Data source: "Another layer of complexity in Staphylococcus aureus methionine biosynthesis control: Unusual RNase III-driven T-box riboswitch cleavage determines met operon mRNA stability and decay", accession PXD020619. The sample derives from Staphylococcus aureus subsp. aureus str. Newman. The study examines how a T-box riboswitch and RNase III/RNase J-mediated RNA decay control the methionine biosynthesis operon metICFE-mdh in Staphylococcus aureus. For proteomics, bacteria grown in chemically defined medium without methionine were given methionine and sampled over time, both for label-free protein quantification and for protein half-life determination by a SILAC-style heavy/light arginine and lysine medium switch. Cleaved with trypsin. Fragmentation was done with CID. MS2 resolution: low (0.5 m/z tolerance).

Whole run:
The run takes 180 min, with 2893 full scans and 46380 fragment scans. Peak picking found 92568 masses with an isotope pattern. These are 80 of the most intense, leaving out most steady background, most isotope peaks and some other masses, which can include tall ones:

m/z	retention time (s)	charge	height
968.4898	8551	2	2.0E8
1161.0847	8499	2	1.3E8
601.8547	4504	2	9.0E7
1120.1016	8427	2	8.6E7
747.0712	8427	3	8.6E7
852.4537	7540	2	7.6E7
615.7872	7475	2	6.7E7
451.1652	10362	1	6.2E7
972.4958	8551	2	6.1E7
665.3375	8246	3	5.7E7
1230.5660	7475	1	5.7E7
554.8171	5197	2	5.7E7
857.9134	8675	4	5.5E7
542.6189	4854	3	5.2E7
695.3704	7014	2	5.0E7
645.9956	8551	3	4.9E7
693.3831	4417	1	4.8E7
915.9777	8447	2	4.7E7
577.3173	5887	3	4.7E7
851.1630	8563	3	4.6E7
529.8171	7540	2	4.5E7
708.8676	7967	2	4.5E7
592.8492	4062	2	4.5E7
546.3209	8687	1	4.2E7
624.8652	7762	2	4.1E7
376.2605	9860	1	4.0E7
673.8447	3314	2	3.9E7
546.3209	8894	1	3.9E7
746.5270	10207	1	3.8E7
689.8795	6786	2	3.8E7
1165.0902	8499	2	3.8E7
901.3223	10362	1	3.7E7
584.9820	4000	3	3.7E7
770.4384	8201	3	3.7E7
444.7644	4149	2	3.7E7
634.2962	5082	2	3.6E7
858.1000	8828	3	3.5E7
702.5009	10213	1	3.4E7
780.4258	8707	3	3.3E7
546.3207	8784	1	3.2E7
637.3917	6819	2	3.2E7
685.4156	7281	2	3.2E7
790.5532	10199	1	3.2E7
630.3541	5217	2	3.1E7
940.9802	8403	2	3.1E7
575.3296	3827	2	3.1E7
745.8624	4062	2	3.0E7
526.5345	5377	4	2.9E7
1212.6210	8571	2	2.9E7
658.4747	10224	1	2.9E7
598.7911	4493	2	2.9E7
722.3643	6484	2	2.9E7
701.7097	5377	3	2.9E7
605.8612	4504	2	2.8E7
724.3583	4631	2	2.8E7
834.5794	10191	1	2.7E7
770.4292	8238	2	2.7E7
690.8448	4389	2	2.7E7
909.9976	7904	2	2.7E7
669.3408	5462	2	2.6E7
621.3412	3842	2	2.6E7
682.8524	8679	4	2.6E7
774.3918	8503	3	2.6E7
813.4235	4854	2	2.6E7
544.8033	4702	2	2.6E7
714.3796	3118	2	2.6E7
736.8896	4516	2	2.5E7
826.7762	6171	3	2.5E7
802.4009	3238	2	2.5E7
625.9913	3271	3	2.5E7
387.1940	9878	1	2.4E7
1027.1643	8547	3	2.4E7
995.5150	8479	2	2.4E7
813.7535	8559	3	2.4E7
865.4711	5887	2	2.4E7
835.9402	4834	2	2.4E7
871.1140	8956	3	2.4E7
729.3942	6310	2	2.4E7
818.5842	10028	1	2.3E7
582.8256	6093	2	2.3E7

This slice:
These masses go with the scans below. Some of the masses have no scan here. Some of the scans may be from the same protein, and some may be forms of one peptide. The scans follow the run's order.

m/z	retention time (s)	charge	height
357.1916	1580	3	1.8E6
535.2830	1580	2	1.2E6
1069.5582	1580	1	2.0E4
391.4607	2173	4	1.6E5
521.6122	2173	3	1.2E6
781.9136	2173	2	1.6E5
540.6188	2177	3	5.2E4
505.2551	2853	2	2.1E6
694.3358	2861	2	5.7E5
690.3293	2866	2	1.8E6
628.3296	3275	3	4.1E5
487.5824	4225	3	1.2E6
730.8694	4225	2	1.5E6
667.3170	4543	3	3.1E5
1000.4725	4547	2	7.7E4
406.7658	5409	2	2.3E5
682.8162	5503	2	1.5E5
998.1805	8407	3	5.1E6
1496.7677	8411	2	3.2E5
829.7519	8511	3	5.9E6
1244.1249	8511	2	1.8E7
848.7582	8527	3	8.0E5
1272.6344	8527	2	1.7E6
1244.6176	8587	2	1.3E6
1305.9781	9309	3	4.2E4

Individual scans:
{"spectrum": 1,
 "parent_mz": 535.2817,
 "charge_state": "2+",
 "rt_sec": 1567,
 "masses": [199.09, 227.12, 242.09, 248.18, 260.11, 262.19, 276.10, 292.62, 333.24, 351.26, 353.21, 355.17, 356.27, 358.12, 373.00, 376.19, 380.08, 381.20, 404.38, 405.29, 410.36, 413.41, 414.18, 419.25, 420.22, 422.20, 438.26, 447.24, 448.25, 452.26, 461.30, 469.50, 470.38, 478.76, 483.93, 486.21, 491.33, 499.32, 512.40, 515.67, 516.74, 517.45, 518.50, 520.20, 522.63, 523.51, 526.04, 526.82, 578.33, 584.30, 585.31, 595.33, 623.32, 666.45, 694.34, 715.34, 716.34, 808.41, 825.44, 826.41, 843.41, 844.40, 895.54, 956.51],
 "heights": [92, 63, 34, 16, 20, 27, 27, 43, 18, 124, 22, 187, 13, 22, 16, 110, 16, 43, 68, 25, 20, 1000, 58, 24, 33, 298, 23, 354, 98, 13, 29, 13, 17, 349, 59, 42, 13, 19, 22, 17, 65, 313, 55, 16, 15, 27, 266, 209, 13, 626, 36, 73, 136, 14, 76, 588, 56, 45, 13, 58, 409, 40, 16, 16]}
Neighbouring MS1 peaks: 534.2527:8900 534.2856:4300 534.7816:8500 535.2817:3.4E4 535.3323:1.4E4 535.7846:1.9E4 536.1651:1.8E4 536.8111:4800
Fragment annotation:
413.41  y7-H2O++
584.30  y5+
715.34  y6+
843.41  y7+
447.24  y4+
478.76  y8++
422.20  y7++
526.04  precursor-H2O++
355.17  b3+
623.32  b5+
376.19  y3+
448.25  y4+ iso1
199.09  a2+
694.34  b6+
595.33  a5+
227.12  b2+
826.41  y7-NH3+
716.34  y6+ iso1
808.41  b7+
292.62  y5++
486.21  b4+
844.40  y7+ iso1
585.31  y5+ iso1
262.19  y2+
356.27  b3+ iso1
Best hit: LLQMHANSR
Estimated confidence: 99%
Source protein: Elongation factor G (fusA, P68790)

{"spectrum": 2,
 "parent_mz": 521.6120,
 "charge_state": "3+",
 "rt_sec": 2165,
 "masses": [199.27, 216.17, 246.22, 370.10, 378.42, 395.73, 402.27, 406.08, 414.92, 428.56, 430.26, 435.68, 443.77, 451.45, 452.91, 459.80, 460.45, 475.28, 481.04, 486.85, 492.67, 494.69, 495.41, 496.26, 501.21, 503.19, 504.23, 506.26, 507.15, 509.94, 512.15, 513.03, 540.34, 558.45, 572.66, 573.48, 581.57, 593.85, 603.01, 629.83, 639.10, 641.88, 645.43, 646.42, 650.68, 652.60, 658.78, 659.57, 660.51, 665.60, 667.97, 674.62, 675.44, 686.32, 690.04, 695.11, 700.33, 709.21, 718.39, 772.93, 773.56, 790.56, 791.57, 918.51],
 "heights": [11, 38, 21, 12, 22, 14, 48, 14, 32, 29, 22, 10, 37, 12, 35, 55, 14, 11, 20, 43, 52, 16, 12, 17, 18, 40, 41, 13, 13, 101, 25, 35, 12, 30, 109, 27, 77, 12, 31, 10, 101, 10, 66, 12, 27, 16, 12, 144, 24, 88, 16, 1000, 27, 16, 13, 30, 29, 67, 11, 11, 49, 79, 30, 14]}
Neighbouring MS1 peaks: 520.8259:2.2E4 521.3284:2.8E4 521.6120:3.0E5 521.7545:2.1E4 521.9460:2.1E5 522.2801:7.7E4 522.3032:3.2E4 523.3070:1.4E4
Fragment annotation:
674.62  y12++
659.57  y6+
572.66  y10-H2O++
639.10  y11++
665.60  y12-H2O++
790.56  y7+
581.57  y10++
709.21  b13++
645.43  b6+
459.80  y8++
402.27  b4+
216.17  b2+
452.91  b8++
603.01  b11++
791.57  y7+ iso1
558.45  y5+
660.51  y6+ iso1
246.22  y2+
646.42  b6+ iso1
Best hit: SKADQDKMTQALVK
Estimated confidence: 99%
Source protein: Elongation factor G (fusA, P68790)

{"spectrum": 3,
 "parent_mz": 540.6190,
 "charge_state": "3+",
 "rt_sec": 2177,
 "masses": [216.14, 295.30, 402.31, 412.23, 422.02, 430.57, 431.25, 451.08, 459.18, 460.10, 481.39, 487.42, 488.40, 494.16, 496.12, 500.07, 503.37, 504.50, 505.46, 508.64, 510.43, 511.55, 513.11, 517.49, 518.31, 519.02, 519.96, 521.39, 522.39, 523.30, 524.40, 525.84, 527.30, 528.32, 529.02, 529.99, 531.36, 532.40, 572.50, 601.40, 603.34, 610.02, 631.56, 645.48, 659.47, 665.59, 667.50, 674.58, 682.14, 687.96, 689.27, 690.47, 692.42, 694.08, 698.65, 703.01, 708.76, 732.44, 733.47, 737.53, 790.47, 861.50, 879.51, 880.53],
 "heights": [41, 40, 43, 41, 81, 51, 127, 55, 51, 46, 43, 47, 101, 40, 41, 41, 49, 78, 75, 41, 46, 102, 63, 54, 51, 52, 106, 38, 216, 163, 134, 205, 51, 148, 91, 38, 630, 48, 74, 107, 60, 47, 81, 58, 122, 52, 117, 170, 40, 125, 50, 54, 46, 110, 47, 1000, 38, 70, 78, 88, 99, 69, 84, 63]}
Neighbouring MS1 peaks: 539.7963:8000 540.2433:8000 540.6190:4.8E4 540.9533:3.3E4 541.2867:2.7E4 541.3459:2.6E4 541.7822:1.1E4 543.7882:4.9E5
Relative to scan 2, the neutral mass is about 57.02 Da heavier. Shared peaks include scan 2's b2+, b4+, y6+ and y7+. Shifted by that mass, divided by the ion's charge: scan 2's b8++ to 481.39, b11++ to 631.56, b13++ to 737.53, y8++ to 488.40, y10++ to 610.02.
Fragment annotation:
703.01  y12++
531.36  b9++
687.96  b12++
659.47  y6+
667.50  y11++
694.08  y12-H2O++
488.40  y8++
790.47  y7+
737.53  b13++
631.56  b11++
610.02  y10++
481.39  b8++
402.31  b4+
216.14  b2+
Best hit: SKADQDK(cam)MTQALVK
Estimated confidence: 60%
Lower-ranked matches: SKADQDKM(cam)TQALVK (5%); SKADQD(cam)KMTQALVK (5%)
The doubt is over which residue is modified.
Source protein: Elongation factor G (fusA, P68790), if the peptide is right

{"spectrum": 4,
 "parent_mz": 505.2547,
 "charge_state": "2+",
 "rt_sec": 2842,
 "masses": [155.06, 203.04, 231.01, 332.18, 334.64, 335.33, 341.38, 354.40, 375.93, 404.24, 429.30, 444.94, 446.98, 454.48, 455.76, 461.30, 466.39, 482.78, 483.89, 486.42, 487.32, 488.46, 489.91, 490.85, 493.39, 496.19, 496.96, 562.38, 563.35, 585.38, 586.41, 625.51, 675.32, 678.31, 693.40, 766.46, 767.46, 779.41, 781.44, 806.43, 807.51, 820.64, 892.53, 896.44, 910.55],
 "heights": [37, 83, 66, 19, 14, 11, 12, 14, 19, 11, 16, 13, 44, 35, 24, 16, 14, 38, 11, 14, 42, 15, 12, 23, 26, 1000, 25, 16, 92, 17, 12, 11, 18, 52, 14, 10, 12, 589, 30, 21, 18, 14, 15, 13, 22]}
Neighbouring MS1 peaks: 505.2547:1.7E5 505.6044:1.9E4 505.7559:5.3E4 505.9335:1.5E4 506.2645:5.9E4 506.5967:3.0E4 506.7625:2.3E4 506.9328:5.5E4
Fragment annotation:
496.19  precursor-H2O++
779.41  y7+
563.35  y5+
203.04  a2+
231.01  b2+
678.31  y6+
455.76  y8++
910.55  y8+
806.43  b7+
Best hit: VMTDPYVGK
Estimated confidence: 99%
Source protein: Elongation factor G (fusA, P68790)

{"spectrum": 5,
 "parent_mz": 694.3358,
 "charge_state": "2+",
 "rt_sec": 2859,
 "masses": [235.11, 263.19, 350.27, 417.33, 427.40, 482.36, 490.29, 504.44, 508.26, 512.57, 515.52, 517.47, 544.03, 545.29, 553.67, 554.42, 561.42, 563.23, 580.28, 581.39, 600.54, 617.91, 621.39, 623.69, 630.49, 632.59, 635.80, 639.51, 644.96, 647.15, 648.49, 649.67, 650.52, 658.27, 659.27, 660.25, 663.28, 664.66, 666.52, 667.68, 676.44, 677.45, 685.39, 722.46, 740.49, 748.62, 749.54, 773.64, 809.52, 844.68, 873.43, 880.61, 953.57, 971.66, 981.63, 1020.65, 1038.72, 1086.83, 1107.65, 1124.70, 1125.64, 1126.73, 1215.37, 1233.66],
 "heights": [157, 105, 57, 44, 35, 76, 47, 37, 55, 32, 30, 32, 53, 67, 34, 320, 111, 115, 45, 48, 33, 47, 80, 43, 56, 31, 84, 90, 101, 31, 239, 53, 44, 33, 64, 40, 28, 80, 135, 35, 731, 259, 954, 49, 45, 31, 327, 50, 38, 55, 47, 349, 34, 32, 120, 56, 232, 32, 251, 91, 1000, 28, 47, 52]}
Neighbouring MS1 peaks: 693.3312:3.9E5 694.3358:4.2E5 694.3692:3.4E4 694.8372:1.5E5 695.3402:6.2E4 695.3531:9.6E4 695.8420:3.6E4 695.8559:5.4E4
Fragment annotation:
1125.64  y11+
685.39  precursor-H2O++
880.61  y8+
749.54  y7+
554.42  y11-H2O++
1107.65  y11-H2O+
648.49  y6+
1038.72  y10+
981.63  y9+
563.23  y11++
561.42  y5+
263.19  b2+
644.96  y12++
639.51  b6+
621.39  b6-H2O+
350.27  b3+
630.49  y6-H2O+
1020.65  y10-H2O+
508.26  b5+
649.67  y6+ iso1
1233.66  b12+
722.46  b7-H2O+
490.29  b5-H2O+
740.49  b7+
417.33  y3+
809.52  b8-H2O+
504.44  y4+
953.57  b10-H2O+
971.66  b10+
1126.73  y11+ iso1
Best hit: VYSGTMTSGSYVK(+8)
Estimated confidence: 99%
Source protein: Elongation factor G (fusA, P68790)

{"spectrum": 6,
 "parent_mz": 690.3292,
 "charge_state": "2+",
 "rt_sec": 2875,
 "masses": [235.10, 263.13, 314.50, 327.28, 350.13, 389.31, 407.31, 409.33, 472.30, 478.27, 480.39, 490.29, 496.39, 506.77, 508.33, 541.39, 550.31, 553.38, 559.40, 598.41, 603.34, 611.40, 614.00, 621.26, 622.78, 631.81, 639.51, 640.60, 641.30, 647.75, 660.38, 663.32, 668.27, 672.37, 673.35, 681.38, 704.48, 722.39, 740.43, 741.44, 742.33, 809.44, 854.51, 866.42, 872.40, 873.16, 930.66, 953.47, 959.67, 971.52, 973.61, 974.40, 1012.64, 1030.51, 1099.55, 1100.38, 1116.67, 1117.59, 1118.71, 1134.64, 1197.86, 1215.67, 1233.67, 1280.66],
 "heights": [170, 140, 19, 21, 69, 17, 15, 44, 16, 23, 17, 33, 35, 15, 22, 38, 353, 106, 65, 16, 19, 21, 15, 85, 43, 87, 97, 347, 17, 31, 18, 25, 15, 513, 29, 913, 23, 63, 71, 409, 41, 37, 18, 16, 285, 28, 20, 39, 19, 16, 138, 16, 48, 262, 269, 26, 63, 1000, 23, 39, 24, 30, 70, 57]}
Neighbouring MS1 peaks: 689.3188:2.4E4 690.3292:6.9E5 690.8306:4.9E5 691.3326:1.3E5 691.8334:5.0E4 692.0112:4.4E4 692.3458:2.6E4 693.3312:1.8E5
Compared with scan 5, the neutral mass is about 8.01 Da lighter. Shared peaks include that scan's b2+, b3+, b5+, b6+, b7+, b10+ and b12+. Moved by the same mass: that scan's y3+ to 409.33, y4+ to 496.39, y5+ to 553.38, y6+ to 640.60, y7+ to 741.44.
Fragment annotation:
1117.59  y11+
681.38  precursor-H2O++
741.44  y7+
550.31  y11-H2O++
640.60  y6+
872.40  y8+
1099.55  y11-H2O+
1030.51  y10+
235.10  a2+
263.13  b2+
973.61  y9+
553.38  y5+
639.51  b6+
631.81  y12-H2O++
621.26  b6-H2O+
740.43  b7+
1233.67  b12+
350.13  b3+
559.40  y11++
722.39  b7-H2O+
1116.67  b11-H2O+
1280.66  y12+
1012.64  y10-H2O+
409.33  y3+
742.33  y7+ iso1
1134.64  b11+
953.47  b10-H2O+
809.44  b8-H2O+
496.39  y4+
490.29  b5-H2O+
1215.67  b12-H2O+
1100.38  y11-H2O+ iso1
1118.71  y11+ iso1
508.33  b5+
611.40  a6+
971.52  b10+
Best hit: VYSGTMTSGSYVK
Estimated confidence: 99%
Source protein: Elongation factor G (fusA, P68790)

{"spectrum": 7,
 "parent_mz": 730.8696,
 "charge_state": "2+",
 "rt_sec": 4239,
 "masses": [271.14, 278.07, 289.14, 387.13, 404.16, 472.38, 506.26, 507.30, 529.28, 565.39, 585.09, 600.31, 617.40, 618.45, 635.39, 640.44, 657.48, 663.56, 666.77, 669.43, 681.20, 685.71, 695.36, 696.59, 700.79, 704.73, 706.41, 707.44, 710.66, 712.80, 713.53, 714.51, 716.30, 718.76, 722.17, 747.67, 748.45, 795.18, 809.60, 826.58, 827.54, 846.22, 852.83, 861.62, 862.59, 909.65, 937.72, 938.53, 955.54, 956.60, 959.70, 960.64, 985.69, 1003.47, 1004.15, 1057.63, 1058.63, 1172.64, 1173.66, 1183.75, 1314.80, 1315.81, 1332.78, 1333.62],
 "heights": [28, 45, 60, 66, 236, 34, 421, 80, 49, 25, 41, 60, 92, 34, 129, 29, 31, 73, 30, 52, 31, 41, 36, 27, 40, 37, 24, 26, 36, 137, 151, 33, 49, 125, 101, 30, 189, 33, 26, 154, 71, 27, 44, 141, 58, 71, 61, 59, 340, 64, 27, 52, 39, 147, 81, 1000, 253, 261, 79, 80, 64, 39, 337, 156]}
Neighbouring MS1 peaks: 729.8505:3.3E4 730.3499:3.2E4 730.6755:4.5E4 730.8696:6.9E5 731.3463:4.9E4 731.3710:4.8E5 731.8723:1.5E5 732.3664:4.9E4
Fragment annotation:
1057.63  y9+
506.26  y4+
955.54  b8+
1332.78  y11+
1172.64  y10+
1058.63  y9+ iso1
404.16  b3+
748.45  y6+
1333.62  y11+ iso1
826.58  b7+
713.53  b6+
861.62  y7+
635.39  y5+
722.17  precursor-H2O++
617.40  y5-H2O+
507.30  y4+ iso1
1183.75  b10+
1173.66  y10+ iso1
827.54  b7+ iso1
387.13  b3-NH3+
956.60  b8+ iso1
289.14  b2+
600.31  b5+
862.59  y7+ iso1
960.64  y8+
278.07  y2+
695.36  b6-H2O+
714.51  b6+ iso1
271.14  b2-H2O+
809.60  b7-NH3+
Best hit: KC(cam)DPVILEPMMK
Estimated confidence: 99%
Source protein: Elongation factor G (fusA, P68790)

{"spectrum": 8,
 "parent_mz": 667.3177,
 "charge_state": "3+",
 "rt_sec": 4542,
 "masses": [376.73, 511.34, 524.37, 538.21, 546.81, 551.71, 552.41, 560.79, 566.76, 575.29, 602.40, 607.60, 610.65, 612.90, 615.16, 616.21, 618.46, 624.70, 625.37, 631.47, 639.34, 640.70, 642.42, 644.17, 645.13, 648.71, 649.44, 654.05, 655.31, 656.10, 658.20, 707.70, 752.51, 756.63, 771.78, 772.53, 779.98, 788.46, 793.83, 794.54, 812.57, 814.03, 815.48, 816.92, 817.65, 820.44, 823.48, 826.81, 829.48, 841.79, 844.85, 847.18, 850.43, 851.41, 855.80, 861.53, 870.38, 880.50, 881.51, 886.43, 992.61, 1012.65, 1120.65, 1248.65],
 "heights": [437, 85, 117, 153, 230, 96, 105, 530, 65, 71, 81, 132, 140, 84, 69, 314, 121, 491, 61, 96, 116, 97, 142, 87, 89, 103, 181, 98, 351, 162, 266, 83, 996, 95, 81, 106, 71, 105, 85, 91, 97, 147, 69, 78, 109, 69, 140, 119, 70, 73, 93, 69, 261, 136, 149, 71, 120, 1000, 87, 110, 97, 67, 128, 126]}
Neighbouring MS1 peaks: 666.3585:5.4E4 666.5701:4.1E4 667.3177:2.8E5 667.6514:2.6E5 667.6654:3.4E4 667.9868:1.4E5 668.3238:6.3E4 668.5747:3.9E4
Fragment annotation:
880.50  y8+
752.51  y6+
560.79  b9++
624.70  b11++
376.73  y6++
655.31  y5+
616.21  b11-H2O++ or b11-NH3++
823.48  y7+
1120.65  b9+
1248.65  b11+
618.46  b5+
524.37  y4+
788.46  b14++
881.51  y8+ iso1
511.34  b8++
Best hit: KEFNVEC(cam)NVGAPMVSYR
Estimated confidence: 99%
Source protein: Elongation factor G (fusA, P68790)

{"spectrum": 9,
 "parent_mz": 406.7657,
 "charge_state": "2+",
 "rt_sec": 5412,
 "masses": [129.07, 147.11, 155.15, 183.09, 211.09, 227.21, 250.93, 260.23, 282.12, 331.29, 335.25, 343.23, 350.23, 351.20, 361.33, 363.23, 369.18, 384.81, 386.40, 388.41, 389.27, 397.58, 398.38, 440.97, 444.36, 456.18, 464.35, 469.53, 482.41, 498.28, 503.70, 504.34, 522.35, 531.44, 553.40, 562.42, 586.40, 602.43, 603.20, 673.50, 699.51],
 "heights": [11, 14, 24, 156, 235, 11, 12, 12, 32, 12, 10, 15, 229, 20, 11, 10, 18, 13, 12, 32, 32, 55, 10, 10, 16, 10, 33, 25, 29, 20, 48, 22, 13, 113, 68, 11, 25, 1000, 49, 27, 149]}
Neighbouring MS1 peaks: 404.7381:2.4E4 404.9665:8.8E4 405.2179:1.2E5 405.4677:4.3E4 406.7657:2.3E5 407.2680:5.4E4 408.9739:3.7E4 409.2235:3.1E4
Fragment annotation:
602.43  y6+
211.09  b2+
183.09  a2+
531.44  y5+
553.40  b6+
464.35  b5-H2O+
282.12  b3+
482.41  b5+
673.50  y7+
Best hit: (+26)-IAASLALK
Estimated confidence: 65%
Source protein: Elongation factor G (fusA, P68790), if the peptide is right

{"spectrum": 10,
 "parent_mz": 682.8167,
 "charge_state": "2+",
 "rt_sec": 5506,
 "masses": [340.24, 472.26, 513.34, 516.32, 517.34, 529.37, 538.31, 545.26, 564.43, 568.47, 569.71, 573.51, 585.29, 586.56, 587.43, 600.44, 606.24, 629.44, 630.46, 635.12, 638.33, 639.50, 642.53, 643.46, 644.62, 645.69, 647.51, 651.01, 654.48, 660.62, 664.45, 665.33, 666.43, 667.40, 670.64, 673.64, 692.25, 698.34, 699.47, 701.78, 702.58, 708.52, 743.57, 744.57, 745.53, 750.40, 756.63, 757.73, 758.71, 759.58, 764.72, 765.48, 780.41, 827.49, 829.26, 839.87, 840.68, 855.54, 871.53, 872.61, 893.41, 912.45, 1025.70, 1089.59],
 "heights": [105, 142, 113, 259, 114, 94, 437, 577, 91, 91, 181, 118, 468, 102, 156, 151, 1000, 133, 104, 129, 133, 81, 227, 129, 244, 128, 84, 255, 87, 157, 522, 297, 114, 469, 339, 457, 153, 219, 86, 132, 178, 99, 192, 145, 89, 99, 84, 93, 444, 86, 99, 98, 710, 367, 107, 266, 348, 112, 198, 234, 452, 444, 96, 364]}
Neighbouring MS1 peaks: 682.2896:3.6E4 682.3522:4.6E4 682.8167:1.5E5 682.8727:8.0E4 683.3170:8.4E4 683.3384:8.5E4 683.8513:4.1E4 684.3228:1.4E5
Fragment annotation:
780.41  y6+
545.26  y9++
667.40  y5+
585.29  b5+
673.64  precursor-H2O++
893.41  y7+
538.31  y4+
827.49  b7+
1089.59  y9+
698.34  b6+
472.26  b4+
699.47  b6+ iso1
Best hit: C(cam)DPVILEPM(ox)M(ox)K
Estimated confidence: 99%
Source protein: Elongation factor G (fusA, P68790)

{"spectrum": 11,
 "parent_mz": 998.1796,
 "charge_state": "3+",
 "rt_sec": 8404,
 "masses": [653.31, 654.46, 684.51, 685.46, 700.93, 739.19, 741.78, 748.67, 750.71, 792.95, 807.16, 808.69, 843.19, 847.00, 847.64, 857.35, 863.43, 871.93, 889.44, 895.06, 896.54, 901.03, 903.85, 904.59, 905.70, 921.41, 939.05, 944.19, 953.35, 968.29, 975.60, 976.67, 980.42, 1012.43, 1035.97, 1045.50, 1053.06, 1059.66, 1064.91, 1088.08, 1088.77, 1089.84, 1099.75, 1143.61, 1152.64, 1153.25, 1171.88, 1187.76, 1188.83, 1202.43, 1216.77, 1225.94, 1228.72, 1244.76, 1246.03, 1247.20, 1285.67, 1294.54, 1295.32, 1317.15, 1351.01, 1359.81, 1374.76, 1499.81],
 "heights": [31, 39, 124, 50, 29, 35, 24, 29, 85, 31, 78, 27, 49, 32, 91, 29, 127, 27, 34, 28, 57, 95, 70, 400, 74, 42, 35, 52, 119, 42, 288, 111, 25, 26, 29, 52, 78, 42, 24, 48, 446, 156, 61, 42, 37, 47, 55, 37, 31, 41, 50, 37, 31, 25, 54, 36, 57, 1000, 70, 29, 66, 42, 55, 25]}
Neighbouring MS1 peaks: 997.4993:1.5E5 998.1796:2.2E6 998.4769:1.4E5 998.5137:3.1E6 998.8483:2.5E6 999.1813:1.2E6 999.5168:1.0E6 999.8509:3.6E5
Fragment annotation:
1294.54  y25++
1088.77  y10+
904.59  y8+
975.60  y9+
1089.84  y10+ iso1
863.43  y25+++
684.51  y6+
953.35  b18++
976.67  y9+ iso1
901.03  y26+++
847.64  y7+
905.70  y8+ iso1
685.46  y6+ iso1
1359.81  y13+
1059.66  b10+
1152.64  y22++
889.44  b8+
1244.76  y12+
Best hit: EYIPSVEAGLKDAMEN(deam)GVLAGYPLIDVK
Estimated confidence: 85%
Source protein: Elongation factor G (fusA, P68790)

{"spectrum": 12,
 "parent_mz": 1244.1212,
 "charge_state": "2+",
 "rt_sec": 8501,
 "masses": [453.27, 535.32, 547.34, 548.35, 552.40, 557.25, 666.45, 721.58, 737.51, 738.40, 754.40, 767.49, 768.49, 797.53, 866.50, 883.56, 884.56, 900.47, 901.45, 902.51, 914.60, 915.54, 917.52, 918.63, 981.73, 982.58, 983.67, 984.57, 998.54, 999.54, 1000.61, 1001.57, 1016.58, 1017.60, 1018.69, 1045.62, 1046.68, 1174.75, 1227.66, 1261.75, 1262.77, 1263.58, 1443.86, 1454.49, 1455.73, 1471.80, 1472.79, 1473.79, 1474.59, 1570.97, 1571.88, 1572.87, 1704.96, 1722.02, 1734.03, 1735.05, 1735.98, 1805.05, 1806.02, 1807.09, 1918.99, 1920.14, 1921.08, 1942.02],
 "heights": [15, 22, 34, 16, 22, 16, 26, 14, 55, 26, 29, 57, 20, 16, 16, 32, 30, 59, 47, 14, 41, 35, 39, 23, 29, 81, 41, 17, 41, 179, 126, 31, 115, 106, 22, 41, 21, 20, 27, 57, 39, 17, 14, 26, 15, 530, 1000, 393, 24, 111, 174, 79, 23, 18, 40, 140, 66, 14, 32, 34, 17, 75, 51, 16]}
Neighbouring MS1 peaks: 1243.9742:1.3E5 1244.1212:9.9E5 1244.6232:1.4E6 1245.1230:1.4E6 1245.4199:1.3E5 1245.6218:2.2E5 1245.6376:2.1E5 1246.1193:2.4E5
Fragment annotation:
1471.80  y13+
999.54  b10-NH3+
1000.61  b10-NH3+ iso1
1016.58  b10+
1570.97  y14+
900.47  b9-NH3+
1261.75  y11+
767.49  y7+
737.51  b8-NH3+
998.54  b10-H2O+
1045.62  y9+
914.60  y8+
1734.03  y15+
1262.77  y11+ iso1
917.52  b9+
547.34  y5+
754.40  b8+
738.40  b8-NH3+ iso1
666.45  b7-NH3+
918.63  b9+ iso1
552.40  b6-NH3+
1046.68  y9+ iso1
768.49  y7+ iso1
1174.75  y10+
548.35  y5+ iso1
453.27  b5-NH3+
Best hit: GNAQVVNAYVPLSEMFGYATSLR
Estimated confidence: 99%
Source protein: Elongation factor G (fusA, P68790)

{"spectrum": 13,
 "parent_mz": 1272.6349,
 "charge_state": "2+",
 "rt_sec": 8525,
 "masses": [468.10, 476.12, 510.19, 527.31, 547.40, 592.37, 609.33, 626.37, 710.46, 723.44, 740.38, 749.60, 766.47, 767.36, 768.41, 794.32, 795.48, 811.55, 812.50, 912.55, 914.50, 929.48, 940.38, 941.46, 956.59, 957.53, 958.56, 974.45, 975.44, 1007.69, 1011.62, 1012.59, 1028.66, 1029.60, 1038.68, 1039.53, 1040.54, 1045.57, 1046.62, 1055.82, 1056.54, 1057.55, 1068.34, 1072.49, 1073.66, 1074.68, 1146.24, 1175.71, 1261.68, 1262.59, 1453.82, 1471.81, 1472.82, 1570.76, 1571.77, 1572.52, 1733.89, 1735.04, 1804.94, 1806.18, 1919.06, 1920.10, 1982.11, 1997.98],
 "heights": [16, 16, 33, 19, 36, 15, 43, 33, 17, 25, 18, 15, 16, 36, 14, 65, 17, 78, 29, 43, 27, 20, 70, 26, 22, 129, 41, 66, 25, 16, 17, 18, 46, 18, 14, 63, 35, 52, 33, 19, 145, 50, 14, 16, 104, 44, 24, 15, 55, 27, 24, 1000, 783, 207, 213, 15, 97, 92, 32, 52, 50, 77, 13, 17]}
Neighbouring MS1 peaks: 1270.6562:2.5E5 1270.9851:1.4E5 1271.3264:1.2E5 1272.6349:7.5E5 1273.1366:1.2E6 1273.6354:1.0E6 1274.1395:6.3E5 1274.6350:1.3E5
Fragment annotation:
1471.81  y13+
1472.82  y13+ iso1
1571.77  y14+ iso1
1570.76  y14+
1056.54  b10-NH3+
957.53  b9-NH3+
1073.66  b10+
1733.89  y15+
1735.04  y15+ iso1
811.55  b8+
974.45  b9+
794.32  b8-NH3+
1261.68  y11+
1057.55  b10-NH3+ iso1
1919.06  y17+
1028.66  y9-NH3+
1074.68  b10+ iso1
609.33  b6-NH3+
958.56  b9-NH3+ iso1
767.36  y7+
547.40  y5+
626.37  b6+
510.19  b5-NH3+
1804.94  y16+
812.50  b8+ iso1
914.50  y8+
1262.59  y11+ iso1
975.44  b9+ iso1
723.44  b7-NH3+
1453.82  y13-H2O+
956.59  b9-H2O+
527.31  b5+
1029.60  y9-NH3+ iso1
1997.98  b18+
710.46  y6+
795.48  b8-NH3+ iso1
768.41  y7+ iso1
Best hit: (cam)-GNAQVVNAYVPLSEMFGYATSLR
Estimated confidence: 35%
Source protein: Elongation factor G (fusA, P68790), if the peptide is right

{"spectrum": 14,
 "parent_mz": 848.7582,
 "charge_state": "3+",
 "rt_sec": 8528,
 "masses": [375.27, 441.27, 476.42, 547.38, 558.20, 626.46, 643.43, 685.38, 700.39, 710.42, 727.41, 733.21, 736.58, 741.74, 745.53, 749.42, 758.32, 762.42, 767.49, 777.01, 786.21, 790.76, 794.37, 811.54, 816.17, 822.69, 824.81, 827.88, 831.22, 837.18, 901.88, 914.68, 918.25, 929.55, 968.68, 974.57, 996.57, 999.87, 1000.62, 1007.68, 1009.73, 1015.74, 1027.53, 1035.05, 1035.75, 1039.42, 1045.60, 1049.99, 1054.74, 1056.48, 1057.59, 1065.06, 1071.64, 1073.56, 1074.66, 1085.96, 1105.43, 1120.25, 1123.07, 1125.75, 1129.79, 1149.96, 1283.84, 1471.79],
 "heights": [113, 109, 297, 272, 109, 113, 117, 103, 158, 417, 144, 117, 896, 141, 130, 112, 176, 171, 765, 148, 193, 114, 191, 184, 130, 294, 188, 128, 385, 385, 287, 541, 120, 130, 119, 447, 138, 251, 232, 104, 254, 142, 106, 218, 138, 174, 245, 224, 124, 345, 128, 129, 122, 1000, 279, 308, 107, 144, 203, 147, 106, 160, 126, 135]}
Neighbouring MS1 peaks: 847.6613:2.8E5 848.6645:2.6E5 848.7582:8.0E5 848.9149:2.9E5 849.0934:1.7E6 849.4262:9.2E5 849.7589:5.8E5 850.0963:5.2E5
Fragment annotation:
1073.56  b10+
736.58  y13++
767.49  y7+
914.68  y8+
974.57  b9+
710.42  y6+
1085.96  b20++
476.42  y4+
1074.66  b10+ iso1
547.38  y5+
1009.73  y18++
999.87  b18++
1045.60  y9+
1035.05  b19++
1123.07  y20++
786.21  y14++
811.54  b8+
1120.25  b21-H2O++
1471.79  y13+
816.17  b15++
1283.84  b12+
918.25  b17++
375.27  y3+
626.46  b6+
1027.53  y9-H2O+
Best hit: (cam)-GNAQVVNAYVPLSEMFGYATSLR
Estimated confidence: 40%
Source protein: Elongation factor G (fusA, P68790), if the peptide is right

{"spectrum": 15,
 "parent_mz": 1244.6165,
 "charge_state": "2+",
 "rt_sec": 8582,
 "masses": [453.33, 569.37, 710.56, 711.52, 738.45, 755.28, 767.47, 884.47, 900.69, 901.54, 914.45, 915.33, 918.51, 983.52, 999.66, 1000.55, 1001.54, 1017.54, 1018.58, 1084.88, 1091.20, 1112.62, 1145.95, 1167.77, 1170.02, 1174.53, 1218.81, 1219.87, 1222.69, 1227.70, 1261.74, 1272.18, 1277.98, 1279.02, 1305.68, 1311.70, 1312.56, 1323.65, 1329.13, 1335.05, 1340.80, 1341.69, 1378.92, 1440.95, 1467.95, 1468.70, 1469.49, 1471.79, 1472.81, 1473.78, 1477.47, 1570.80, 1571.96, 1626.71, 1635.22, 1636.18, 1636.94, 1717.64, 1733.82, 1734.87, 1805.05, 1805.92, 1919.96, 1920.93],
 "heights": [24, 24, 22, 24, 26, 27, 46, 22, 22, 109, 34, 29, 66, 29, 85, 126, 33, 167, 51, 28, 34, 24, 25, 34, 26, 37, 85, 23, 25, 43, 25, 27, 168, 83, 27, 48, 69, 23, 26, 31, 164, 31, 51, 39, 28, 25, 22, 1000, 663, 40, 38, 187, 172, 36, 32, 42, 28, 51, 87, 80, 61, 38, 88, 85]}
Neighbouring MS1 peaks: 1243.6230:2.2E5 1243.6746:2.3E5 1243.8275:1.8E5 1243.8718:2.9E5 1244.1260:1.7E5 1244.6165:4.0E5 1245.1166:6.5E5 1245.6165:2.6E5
Relative to scan 12, the neutral mass is about 0.99 Da heavier. The peaks in common include that scan's y7+, y8+, y10+, y11+, y13+, y14+ and y15+.
Fragment annotation:
1471.79  y13+
1472.81  y13+ iso1
1570.80  y14+
1571.96  y14+ iso1
1017.54  b10+
1000.55  b10-NH3+
901.54  b9-NH3+
1919.96  y17+
1733.82  y15+
1920.93  y17+ iso1
999.66  b10-H2O+
1734.87  y15+ iso1
918.51  b9+
1805.05  y16+
1018.58  b10+ iso1
767.47  y7+
1227.70  b12+
1805.92  y16+ iso1
1174.53  y10+
914.45  y8+
1001.54  b10-NH3+ iso1
755.28  b8+
738.45  b8-NH3+
1261.74  y11+
569.37  b6+
453.33  b5-NH3+
710.56  y6+
Best hit: GNAQVVN(deam)AYVPLSEMFGYATSLR
Estimated confidence: 80%
Source protein: Elongation factor G (fusA, P68790), if the peptide is right

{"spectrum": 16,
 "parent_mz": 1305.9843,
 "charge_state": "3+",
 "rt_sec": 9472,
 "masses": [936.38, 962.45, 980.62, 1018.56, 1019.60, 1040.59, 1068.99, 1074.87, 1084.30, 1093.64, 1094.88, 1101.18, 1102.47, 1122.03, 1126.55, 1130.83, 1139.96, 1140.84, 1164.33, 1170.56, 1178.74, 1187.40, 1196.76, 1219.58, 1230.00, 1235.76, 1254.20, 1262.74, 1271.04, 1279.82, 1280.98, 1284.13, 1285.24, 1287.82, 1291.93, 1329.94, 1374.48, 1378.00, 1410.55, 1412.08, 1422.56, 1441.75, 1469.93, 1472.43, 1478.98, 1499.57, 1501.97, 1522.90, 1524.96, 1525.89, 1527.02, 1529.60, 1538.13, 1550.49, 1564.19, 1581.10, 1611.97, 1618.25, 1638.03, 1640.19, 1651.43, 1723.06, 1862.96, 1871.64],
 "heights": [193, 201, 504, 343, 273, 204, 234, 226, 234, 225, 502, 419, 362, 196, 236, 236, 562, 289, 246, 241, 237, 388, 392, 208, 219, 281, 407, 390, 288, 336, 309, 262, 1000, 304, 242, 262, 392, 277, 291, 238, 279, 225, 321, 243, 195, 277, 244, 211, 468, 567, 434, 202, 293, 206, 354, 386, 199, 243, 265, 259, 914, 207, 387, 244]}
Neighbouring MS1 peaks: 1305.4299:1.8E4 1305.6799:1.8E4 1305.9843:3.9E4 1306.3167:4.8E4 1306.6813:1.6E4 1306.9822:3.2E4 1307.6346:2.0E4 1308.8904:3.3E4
Fragment annotation:
1651.43  y30++ or b30++
1139.96  b20++ or y31+++
980.62  y8+
1524.96  y14+
1196.76  b21++
1018.56  y19++
1279.82  y11+
1280.98  y11+ iso1
1410.55  y26++
1638.03  y15+
1871.64  b34++
1412.08  b26++
1068.99  y20++ or y29+++
1093.64  y9+
1478.98  y27++
Best hit: LQEEDPTFHAHTDEETGQ(deam)VIIGGMGELHLDILVDR
Estimated confidence: 70%
Source protein: Elongation factor G (fusA, P68790), if the peptide is right

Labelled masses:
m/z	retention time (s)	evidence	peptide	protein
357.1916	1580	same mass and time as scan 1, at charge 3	LLQMHANSR	fusA
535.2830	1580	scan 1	LLQMHANSR	fusA
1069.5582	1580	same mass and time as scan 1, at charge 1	LLQMHANSR	fusA
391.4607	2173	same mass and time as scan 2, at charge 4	SKADQDKMTQALVK	fusA
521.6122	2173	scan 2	SKADQDKMTQALVK	fusA
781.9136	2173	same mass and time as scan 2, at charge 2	SKADQDKMTQALVK	fusA
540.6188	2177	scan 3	SKADQDK(cam)MTQALVK (uncertain)	fusA, if the peptide is right
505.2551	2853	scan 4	VMTDPYVGK	fusA
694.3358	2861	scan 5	VYSGTMTSGSYVK(+8)	fusA
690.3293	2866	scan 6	VYSGTMTSGSYVK	fusA
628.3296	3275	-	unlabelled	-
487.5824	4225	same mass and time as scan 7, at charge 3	KC(cam)DPVILEPMMK	fusA
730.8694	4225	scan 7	KC(cam)DPVILEPMMK	fusA
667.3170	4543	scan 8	KEFNVEC(cam)NVGAPMVSYR	fusA
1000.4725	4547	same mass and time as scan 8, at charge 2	KEFNVEC(cam)NVGAPMVSYR	fusA
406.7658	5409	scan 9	(+26)-IAASLALK (uncertain)	fusA, if the peptide is right
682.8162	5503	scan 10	C(cam)DPVILEPM(ox)M(ox)K	fusA
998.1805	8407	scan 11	EYIPSVEAGLKDAMEN(deam)GVLAGYPLIDVK	fusA
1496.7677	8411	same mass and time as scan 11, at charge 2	EYIPSVEAGLKDAMEN(deam)GVLAGYPLIDVK	fusA
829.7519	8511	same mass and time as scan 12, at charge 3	GNAQVVNAYVPLSEMFGYATSLR	fusA
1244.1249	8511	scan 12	GNAQVVNAYVPLSEMFGYATSLR	fusA
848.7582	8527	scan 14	(cam)-GNAQVVNAYVPLSEMFGYATSLR (only a guess)	fusA, if the peptide is right
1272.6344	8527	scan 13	(cam)-GNAQVVNAYVPLSEMFGYATSLR (only a guess)	fusA, if the peptide is right
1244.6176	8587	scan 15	GNAQVVN(deam)AYVPLSEMFGYATSLR (uncertain)	fusA, if the peptide is right
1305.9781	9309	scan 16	LQEEDPTFHAHTDEETGQ(deam)VIIGGMGELHLDILVDR (uncertain)	fusA, if the peptide is right

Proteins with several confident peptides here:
- Scans 1, 2, 4, 5, 6, 7, 8, 10, 11 and 12: 9 peptides of Elongation factor G (fusA, P68790). These scans cover residues 316-324, 330-342, 355-363, 416-429, 467-483, 536-563, 595-606 and 637-659 of its 693 residues. Scans 3, 9, 13, 14, 15 and 16 may belong here too.